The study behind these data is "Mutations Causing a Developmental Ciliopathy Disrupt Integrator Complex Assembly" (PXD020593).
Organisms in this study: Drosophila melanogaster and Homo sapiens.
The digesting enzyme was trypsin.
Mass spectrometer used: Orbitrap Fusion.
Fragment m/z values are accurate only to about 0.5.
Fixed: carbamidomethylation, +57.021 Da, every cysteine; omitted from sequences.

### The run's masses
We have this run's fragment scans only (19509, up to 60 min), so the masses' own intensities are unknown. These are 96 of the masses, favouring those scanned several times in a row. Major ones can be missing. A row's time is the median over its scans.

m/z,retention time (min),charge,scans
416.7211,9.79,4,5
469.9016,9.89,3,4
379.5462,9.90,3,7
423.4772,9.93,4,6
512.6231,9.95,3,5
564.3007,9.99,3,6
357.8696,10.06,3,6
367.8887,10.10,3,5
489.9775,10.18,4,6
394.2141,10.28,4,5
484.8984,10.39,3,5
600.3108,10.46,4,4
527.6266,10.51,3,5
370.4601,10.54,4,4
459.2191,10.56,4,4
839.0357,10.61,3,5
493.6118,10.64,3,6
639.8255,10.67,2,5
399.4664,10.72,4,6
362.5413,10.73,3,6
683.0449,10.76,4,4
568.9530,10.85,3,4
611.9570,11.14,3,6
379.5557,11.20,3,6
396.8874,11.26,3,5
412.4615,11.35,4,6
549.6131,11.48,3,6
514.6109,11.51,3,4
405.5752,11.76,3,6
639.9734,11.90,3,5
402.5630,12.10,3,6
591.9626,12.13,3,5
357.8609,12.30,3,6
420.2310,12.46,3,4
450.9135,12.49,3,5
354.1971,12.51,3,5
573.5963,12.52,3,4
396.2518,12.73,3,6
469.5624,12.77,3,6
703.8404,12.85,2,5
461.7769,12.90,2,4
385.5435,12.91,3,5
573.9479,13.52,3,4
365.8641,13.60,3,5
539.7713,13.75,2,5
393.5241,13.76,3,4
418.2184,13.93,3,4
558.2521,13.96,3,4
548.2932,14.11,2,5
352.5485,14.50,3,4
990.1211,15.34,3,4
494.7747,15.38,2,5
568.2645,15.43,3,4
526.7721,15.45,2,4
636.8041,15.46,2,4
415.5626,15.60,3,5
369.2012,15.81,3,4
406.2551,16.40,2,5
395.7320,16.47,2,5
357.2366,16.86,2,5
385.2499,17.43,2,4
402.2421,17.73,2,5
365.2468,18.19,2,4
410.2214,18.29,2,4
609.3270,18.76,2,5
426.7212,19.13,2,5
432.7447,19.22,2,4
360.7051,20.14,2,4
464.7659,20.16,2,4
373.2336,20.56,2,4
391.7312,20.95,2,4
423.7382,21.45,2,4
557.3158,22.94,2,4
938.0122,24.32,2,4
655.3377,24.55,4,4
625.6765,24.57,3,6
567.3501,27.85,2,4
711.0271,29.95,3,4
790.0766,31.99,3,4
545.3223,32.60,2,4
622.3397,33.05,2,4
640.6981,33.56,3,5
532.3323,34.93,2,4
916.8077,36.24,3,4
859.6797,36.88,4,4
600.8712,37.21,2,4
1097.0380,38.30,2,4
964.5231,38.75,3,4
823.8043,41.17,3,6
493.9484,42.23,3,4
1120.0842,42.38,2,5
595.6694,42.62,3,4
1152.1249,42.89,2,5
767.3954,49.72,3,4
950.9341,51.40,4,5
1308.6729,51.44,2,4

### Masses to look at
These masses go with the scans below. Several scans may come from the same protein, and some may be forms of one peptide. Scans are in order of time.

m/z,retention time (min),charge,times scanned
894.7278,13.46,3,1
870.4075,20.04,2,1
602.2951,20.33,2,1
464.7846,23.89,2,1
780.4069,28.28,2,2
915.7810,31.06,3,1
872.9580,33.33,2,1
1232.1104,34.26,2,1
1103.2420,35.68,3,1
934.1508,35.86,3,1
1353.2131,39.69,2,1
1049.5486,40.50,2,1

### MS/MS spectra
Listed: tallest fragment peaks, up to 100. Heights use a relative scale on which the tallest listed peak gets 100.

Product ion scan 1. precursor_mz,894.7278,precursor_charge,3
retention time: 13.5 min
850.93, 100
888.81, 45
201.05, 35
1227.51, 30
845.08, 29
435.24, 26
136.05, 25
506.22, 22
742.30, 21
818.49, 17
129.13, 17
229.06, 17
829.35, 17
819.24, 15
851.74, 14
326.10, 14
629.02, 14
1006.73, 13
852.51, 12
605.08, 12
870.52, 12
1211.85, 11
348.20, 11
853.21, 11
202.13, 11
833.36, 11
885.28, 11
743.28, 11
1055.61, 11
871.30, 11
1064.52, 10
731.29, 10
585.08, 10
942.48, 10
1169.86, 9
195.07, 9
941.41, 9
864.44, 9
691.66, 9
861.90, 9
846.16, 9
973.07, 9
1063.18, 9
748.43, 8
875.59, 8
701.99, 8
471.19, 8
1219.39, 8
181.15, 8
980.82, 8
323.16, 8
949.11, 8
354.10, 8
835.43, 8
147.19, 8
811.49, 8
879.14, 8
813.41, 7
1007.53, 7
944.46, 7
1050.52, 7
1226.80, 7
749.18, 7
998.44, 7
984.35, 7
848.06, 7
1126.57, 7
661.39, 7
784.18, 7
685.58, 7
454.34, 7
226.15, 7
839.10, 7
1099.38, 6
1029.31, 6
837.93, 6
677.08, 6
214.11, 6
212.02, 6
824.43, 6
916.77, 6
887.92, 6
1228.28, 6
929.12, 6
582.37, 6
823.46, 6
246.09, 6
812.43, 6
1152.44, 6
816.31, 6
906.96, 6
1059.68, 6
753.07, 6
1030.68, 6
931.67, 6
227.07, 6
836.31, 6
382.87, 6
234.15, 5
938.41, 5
Leading candidate: none found

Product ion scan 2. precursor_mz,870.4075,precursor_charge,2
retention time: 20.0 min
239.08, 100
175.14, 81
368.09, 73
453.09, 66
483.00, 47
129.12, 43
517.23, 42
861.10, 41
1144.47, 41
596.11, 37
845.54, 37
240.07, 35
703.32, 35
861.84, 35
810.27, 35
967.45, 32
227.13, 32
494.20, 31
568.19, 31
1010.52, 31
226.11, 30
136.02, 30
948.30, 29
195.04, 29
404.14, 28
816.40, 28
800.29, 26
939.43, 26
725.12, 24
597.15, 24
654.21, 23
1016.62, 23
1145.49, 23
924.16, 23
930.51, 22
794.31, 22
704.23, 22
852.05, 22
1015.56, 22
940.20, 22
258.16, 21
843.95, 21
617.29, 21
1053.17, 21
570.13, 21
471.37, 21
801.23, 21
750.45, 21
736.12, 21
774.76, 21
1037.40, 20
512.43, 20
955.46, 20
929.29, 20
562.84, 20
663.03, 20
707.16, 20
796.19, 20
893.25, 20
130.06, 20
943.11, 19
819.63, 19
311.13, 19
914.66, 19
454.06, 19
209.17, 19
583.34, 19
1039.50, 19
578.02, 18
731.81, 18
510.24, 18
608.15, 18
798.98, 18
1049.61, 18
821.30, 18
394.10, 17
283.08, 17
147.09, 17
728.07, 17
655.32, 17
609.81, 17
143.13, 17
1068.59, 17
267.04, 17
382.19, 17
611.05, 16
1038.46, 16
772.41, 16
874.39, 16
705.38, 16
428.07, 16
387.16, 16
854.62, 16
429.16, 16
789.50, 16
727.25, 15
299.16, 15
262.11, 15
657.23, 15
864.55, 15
Leading candidate: MANSAAIAGEVACPYSK
Confidence: possible
Source protein: Histone-lysine N-methyltransferase trr (trr, Q8IRW8, Drosophila melanogaster), if the peptide is right
Marked peaks:
y1-H2O 129.12
imm Y 136.02
y1 147.09
a2 175.14
b3-H2O 299.16
b4-NH3 387.16
b4 404.14
y4 494.20
y5 654.21
y6 725.12
p-H2O++ 861.10
y9 1010.52
b11 1015.56
b12-H2O 1068.59

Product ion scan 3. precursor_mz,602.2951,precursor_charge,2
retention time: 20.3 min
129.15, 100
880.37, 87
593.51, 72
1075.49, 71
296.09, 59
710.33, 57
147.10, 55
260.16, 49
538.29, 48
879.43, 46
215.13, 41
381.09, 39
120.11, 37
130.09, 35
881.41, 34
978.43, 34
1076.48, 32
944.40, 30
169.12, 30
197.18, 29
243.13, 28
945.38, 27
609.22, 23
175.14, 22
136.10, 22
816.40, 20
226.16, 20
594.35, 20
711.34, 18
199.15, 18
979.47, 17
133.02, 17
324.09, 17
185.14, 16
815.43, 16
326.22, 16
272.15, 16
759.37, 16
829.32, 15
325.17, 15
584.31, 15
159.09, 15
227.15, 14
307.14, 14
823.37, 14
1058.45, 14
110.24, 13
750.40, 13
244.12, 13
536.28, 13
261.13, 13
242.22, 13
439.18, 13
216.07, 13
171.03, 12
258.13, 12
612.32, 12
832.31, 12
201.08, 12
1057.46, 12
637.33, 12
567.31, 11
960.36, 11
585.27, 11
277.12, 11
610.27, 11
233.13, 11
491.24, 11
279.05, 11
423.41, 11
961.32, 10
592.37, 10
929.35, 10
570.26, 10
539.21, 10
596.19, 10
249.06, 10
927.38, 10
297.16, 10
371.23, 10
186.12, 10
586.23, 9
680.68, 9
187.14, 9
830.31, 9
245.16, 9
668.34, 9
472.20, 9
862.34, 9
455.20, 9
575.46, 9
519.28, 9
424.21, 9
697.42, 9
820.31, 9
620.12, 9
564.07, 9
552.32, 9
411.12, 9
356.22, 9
Leading candidate: CYGLTASYIR
Confidence: probable
Source protein: General transcription and DNA repair factor IIH helicase subunit XPD (Xpd-RA, D3DMG9, Drosophila melanogaster)
Marked peaks:
a1 133.02
imm Y 136.10
y1 175.14
a2 296.09
b2 324.09
b3 381.09
y4 538.29
y4 isotope 539.21
p-H2O++ 593.51
y5 609.22
y5 isotope 610.27
y6 710.33
y6 isotope 711.34
y7 823.37
y8 880.37
y8 isotope 881.41

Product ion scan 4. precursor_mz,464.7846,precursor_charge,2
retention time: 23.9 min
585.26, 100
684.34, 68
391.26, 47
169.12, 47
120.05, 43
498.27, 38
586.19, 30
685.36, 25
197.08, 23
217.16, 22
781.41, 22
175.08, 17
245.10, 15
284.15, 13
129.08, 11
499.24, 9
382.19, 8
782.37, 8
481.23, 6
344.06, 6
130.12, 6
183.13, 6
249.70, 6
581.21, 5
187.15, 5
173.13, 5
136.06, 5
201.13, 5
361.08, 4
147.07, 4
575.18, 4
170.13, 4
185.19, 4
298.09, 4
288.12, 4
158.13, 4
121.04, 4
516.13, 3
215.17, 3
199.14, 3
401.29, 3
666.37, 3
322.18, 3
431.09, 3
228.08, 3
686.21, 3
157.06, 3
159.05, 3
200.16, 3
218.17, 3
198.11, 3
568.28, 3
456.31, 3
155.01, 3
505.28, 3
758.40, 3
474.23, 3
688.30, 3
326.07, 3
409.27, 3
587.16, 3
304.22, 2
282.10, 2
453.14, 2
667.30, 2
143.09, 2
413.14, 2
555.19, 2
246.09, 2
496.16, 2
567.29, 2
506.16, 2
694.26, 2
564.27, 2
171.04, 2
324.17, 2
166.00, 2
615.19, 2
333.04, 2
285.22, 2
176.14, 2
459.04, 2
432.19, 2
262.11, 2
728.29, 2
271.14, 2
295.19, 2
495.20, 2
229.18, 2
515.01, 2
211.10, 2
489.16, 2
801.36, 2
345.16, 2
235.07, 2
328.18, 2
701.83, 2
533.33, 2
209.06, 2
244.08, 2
Leading candidate: FPVSPLLR
Confidence: confident
Source protein: Histone-lysine N-methyltransferase trr (trr, Q8IRW8, Drosophila melanogaster)
Marked peaks:
y1-H2O 157.06
y1 175.08
a2 217.16
b2 245.10
y2-NH3 271.14
y5-H2O++ 284.15
y2 288.12
b3-H2O 326.07
b3 344.06
y7-H2O++ 382.19
y7++ 391.26
y3 401.29
b4-H2O 413.14
b4 431.09
y4-NH3 481.23
y4 498.27
y4 isotope 499.24
y5-H2O 567.29
y5-NH3 568.28
y5 585.26
y5 isotope 586.19
y6-H2O 666.37
y6 684.34
y6 isotope 685.36
y7 781.41
y7 isotope 782.37

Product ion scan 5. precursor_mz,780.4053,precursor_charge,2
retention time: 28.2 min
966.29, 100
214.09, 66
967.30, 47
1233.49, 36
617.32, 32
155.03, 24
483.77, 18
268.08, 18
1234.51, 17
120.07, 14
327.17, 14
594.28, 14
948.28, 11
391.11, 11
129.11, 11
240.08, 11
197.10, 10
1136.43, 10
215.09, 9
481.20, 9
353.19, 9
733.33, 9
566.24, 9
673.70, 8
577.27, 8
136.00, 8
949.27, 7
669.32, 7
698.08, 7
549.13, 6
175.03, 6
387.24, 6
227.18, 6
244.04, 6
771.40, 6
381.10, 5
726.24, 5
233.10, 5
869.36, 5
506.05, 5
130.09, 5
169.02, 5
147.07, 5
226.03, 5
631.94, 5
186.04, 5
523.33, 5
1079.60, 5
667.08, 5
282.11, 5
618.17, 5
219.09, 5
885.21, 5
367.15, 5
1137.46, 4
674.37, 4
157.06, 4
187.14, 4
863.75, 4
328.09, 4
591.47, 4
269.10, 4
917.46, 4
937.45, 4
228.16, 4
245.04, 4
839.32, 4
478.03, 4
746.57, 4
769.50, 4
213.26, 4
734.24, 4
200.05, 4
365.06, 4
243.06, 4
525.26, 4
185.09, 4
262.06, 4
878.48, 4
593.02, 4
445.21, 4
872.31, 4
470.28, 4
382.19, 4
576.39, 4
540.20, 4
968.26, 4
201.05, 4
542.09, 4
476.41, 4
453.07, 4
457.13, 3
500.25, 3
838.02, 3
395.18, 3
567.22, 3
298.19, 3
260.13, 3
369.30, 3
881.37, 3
Leading candidate: VNLPGIPSLYDSER
Confidence: confident
Source protein: Histone-lysine N-methyltransferase trr (trr, Q8IRW8, Drosophila melanogaster)
Marked peaks:
imm Y 136.00
y1-H2O 157.06
y1 175.03
a2 186.04
b2-NH3 197.10
b2 214.09
b3 327.17
y3 391.11
b5 481.20
y8++ 483.77
y4 506.05
a6 566.24
b6-NH3 577.27
b6 594.28
y11++ 617.32
y5 669.32
y12++ 673.70
y7 869.36
y8-H2O 948.28
y8 966.29
y8 isotope 967.30
y10 1136.43
y10 isotope 1137.46
y11 1233.49
y11 isotope 1234.51

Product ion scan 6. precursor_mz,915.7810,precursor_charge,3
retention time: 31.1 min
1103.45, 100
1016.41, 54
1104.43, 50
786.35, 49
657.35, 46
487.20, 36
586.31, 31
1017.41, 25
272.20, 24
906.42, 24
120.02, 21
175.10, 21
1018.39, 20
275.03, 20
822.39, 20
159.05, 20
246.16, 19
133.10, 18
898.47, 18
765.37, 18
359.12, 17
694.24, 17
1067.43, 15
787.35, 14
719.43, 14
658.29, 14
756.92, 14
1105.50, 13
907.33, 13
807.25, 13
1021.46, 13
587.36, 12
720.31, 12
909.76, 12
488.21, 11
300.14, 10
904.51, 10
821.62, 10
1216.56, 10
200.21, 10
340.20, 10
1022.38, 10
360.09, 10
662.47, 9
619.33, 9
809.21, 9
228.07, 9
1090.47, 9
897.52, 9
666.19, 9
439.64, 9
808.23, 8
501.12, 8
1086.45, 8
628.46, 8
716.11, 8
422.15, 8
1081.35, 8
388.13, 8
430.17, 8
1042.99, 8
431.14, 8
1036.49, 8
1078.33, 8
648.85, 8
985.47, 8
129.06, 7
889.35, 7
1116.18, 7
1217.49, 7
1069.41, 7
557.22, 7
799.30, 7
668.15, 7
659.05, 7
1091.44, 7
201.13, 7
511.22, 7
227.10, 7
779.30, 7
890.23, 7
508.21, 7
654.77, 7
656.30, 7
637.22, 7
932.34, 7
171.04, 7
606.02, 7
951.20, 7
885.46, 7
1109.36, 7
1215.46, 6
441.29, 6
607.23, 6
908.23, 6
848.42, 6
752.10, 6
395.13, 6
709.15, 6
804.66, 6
Leading candidate: WIQEHLVDSFCNLSTEEAVQLAR
Confidence: confident
Source protein: General transcription and DNA repair factor IIH helicase subunit XPD (Xpd-RA, D3DMG9, Drosophila melanogaster)
Marked peaks:
imm F 120.02
imm W 159.05
y1 175.10
y2-H2O 228.07
y2 246.16
b2 300.14
y3 359.12
y4 487.20
y4 isotope 488.21
b8++ 511.22
b4 557.22
y5 586.31
y5 isotope 587.36
b10++ 628.46
y6 657.35
y6 isotope 658.29
y12++ or a5 666.19
b5 694.24
b12++ 765.37
a6 779.30
y7 786.35
y7 isotope 787.35
b6 807.25
b6 isotope 808.23
b13++ 822.39
b7-NH3 889.35
b7 906.42
b7 isotope 907.33
p-H2O+++ 909.76
y9 1016.41
y9 isotope 1017.41
b8 1021.46
b8 isotope 1022.38
b9-H2O 1090.47
y10 1103.45
y10 isotope 1104.43
y11 1216.56
y11 isotope 1217.49

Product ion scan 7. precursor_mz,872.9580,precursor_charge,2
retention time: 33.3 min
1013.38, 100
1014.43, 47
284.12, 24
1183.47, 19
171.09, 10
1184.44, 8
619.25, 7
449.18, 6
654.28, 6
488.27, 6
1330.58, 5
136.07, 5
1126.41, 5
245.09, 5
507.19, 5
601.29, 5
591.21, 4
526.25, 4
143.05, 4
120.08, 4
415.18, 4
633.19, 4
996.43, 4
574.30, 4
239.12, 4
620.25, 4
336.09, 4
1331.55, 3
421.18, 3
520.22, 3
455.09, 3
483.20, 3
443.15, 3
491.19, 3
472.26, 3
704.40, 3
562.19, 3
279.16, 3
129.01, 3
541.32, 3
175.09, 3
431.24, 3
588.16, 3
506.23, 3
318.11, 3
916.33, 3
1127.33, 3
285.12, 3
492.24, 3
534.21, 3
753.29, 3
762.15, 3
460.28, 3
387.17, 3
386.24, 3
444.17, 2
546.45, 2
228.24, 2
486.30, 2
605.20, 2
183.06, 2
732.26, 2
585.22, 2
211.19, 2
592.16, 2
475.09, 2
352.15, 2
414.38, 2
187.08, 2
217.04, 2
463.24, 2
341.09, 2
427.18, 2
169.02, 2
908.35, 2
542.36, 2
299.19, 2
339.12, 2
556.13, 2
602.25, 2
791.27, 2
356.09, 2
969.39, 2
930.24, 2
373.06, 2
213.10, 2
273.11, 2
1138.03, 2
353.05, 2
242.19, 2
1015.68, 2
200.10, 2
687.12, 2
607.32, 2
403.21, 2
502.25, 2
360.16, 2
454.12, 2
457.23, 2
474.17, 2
Leading candidate: AVLMFGIPYVYTQSR
Confidence: confident
Source protein: General transcription and DNA repair factor IIH helicase subunit XPD (Xpd-RA, D3DMG9, Drosophila melanogaster)
Marked peaks:
imm F 120.08
imm Y 136.07
a2 143.05
b2 171.09
y1 175.09
y2-NH3 245.09
b3 284.12
a4 387.17
b4 415.18
y4 491.19
y8++ 507.19
a5 534.21
b5 562.19
a6 591.21
b6-H2O 601.29
b6 619.25
b6 isotope 620.25
y5 654.28
b7 732.26
y6 753.29
y7 916.33
y8-NH3 996.43
y8 1013.38
y8 isotope 1014.43
y10 1183.47
y10 isotope 1184.44
y11 1330.58
y11 isotope 1331.55

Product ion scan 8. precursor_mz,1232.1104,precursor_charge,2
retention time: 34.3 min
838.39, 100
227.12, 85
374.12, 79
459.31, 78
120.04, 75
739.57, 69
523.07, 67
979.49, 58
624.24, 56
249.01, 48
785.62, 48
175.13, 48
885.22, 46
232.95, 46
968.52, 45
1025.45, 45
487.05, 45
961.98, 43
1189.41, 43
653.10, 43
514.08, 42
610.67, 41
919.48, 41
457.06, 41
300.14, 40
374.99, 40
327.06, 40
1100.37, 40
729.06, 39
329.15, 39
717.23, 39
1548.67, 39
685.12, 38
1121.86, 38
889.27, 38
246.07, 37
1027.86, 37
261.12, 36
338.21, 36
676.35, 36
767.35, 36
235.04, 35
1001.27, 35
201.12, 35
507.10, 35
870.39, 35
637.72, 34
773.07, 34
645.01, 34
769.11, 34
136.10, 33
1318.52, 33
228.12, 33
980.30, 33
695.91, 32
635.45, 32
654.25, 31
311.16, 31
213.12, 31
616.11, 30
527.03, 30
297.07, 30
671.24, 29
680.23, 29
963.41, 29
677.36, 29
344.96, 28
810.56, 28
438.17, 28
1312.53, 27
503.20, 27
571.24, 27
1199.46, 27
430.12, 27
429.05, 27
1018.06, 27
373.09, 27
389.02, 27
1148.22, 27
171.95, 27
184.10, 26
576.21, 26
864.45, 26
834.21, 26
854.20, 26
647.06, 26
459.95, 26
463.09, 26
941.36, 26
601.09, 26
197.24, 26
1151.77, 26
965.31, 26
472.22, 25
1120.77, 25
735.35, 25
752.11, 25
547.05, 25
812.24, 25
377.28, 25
Leading candidate: LLFIETQDNAETSYALMNYVK
Confidence: confident
Source protein: General transcription and DNA repair factor IIH helicase subunit XPD (Xpd-RA, D3DMG9, Drosophila melanogaster)
Marked peaks:
imm F 120.04
imm Y 136.10
b2 227.12
y2 246.07
b3 374.12
b4 487.05
y4 523.07
b5 616.11
b6 717.23
y13++ 752.11
y6 767.35
y7 838.39
y8 1001.27
y10 1189.41
y11 1318.52

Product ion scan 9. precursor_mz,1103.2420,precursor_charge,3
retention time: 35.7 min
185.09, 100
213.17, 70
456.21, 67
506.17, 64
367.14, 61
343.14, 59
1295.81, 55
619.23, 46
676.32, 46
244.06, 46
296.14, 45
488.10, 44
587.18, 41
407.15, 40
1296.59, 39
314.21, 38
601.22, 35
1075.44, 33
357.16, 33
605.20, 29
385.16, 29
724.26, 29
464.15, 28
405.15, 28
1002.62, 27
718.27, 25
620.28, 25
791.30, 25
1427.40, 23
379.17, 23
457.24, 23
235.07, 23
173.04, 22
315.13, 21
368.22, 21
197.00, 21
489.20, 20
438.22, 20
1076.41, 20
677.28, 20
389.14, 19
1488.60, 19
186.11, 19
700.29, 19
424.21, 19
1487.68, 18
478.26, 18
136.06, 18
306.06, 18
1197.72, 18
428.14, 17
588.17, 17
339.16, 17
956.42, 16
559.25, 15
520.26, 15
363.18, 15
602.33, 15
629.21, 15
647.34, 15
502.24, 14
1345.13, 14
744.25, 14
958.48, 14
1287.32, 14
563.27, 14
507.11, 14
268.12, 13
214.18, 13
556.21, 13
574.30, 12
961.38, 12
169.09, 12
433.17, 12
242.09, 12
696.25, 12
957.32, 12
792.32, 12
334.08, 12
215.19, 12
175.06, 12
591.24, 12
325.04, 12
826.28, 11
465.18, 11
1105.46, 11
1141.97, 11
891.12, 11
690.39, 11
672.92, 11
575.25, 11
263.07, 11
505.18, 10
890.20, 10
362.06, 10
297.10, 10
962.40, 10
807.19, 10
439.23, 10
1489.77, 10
Leading candidate: VITAAYVPVINYHTMFPDSINAVDLVTSTR
Confidence: confident
Source protein: Caper, isoform A (Caper, Q9VM49, Drosophila melanogaster)
Marked peaks:
imm Y 136.06
y1 175.06
a2 185.09
b2 213.17
b3-H2O 296.14
b3 314.21
a4 357.16
y3 363.18
b4-H2O 367.14
b4-H2O isotope 368.22
b4 385.16
b5-H2O 438.22
b5 456.21
b5 isotope 457.24
y4 464.15
y4 isotope 465.18
y5 563.27
a6 591.24
b6-H2O 601.22
b6-H2O isotope 602.33
b6 619.23
y6 676.32
y6 isotope 677.28
b7-H2O 700.29
b7 718.27
y7 791.30
y7 isotope 792.32
y9 961.38
y18++ 1002.62
y10 1075.44
y10 isotope 1076.41
y21++ 1197.72
y23++ 1295.81
y24++ 1345.13
y14 1487.68

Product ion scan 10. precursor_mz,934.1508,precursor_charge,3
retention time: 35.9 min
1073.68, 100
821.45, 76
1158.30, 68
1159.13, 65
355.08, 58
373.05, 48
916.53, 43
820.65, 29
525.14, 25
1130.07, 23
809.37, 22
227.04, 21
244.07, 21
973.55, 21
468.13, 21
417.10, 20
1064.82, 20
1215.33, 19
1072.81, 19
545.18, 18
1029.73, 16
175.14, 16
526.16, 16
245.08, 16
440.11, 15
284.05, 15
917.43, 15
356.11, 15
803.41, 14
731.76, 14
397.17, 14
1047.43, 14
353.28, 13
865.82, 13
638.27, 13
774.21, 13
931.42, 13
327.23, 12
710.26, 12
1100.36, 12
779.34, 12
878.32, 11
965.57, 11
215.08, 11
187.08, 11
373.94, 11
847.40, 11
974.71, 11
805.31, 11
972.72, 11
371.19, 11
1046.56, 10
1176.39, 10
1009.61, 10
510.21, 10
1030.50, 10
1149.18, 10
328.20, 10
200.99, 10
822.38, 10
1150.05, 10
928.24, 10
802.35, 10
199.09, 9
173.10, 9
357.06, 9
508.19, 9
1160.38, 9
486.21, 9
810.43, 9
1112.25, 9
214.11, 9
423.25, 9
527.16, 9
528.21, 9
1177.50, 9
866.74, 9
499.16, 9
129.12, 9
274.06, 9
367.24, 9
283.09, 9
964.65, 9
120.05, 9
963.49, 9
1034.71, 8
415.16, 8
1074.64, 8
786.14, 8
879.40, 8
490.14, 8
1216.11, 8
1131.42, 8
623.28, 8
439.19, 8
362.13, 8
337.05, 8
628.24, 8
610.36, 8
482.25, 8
Leading candidate: EDQLGISLLTLAQLENMEQEKLER
Confidence: confident
Source protein: General transcription and DNA repair factor IIH helicase subunit XPD (Xpd-RA, D3DMG9, Drosophila melanogaster)
Marked peaks:
y1 175.14
b2-H2O 227.04
b3-H2O 355.08
b3-H2O isotope 356.11
b3 373.05
b3 isotope 373.94
y3 417.10
b4-H2O 468.13
b4 486.21
b5-H2O 525.14
y4 545.18
b6-H2O 638.27
y6 802.35
y13++ 809.37
y14++ 865.82
y15++ 916.53
p-H2O+++ 928.24
y7 931.42
y17++ 1029.73
y20++ 1158.30
y9 1176.39
y9 isotope 1177.50

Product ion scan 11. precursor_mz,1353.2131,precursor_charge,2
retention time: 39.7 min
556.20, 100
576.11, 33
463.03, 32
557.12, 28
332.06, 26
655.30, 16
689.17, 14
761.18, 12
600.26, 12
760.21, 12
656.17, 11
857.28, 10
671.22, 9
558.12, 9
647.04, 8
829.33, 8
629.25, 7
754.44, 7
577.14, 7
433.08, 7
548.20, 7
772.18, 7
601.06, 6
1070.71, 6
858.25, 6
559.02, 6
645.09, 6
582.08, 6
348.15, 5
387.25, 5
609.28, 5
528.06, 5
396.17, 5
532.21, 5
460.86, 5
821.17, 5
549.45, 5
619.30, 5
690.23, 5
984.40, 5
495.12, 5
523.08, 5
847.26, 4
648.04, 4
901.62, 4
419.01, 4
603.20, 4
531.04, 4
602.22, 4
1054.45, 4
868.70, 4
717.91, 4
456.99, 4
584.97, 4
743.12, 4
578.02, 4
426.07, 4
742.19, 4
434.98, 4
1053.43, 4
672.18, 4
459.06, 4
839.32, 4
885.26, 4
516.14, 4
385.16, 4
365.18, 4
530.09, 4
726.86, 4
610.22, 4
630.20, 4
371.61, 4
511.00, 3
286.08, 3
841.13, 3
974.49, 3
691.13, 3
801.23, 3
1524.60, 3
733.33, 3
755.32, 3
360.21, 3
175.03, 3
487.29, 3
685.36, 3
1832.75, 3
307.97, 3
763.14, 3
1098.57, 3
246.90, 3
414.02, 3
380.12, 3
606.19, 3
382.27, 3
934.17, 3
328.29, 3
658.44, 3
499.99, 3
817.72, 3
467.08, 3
Leading candidate: DTDMILANPVLPNDVLTEVVPGNIR
Confidence: confident
Source protein: General transcription and DNA repair factor IIH helicase subunit XPD (Xpd-RA, D3DMG9, Drosophila melanogaster)
Marked peaks:
y1 175.03
b3 332.06
y3-NH3 385.16
a4 434.98
y4 459.06
b4 463.03
a5 548.20
y5 556.20
y5 isotope 557.12
b5 576.11
b5 isotope 577.14
y6 655.30
b6-H2O 671.22
b6 689.17
b6 isotope 690.23
b7-H2O 742.19
y7 754.44
y7 isotope 755.32
b7 760.21
b8-NH3 857.28
b8-NH3 isotope 858.25
y9 984.40
b10-NH3 1053.43

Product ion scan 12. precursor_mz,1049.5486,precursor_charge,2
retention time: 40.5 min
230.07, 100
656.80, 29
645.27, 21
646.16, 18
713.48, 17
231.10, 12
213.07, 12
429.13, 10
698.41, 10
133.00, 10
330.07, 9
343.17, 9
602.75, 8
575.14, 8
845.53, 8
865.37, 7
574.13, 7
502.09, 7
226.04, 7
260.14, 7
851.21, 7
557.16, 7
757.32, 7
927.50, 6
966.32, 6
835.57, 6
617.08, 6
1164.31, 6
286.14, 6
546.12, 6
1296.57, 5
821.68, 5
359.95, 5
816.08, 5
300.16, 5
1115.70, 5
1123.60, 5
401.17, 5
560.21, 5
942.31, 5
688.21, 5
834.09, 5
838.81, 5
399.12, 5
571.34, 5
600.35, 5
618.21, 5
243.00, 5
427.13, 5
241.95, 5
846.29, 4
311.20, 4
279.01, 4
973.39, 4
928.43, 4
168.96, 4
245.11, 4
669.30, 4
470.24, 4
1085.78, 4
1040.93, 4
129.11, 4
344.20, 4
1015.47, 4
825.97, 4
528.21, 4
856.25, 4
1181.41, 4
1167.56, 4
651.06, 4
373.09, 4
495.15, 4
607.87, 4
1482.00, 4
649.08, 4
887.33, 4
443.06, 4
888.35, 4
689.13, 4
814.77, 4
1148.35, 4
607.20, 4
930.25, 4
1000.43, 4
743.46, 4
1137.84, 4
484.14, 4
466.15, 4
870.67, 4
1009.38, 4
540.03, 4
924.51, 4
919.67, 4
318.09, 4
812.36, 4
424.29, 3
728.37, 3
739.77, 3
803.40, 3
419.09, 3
Leading candidate: no peptide assigned

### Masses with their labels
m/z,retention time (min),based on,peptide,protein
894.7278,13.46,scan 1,no label,-
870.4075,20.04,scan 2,MANSAAIAGEVACPYSK (only a guess),"trr, if the peptide is right"
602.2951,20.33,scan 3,CYGLTASYIR,Xpd-RA
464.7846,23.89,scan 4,FPVSPLLR,trr
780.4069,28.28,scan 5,VNLPGIPSLYDSER,trr
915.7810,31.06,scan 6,WIQEHLVDSFCNLSTEEAVQLAR,Xpd-RA
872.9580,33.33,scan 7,AVLMFGIPYVYTQSR,Xpd-RA
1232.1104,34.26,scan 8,LLFIETQDNAETSYALMNYVK,Xpd-RA
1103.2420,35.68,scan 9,VITAAYVPVINYHTMFPDSINAVDLVTSTR,Caper
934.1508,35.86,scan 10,EDQLGISLLTLAQLENMEQEKLER,Xpd-RA
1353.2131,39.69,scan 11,DTDMILANPVLPNDVLTEVVPGNIR,Xpd-RA
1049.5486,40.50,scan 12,no label,-

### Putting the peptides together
- Scans 3, 6, 7, 8, 10 and 11: 6 peptides of General transcription and DNA repair factor IIH helicase subunit XPD (Xpd-RA, D3DMG9, Drosophila melanogaster). These scans cover residues 146-155, 312-336, 578-598, 629-643, 708-730 and 743-766 of its 781 residues.
- Scans 4 and 5: 2 peptides of Histone-lysine N-methyltransferase trr (trr, Q8IRW8, Drosophila melanogaster). These scans cover residues 1459-1472 and 1592-1599 of its 2431 residues. Scan 2 may belong here too.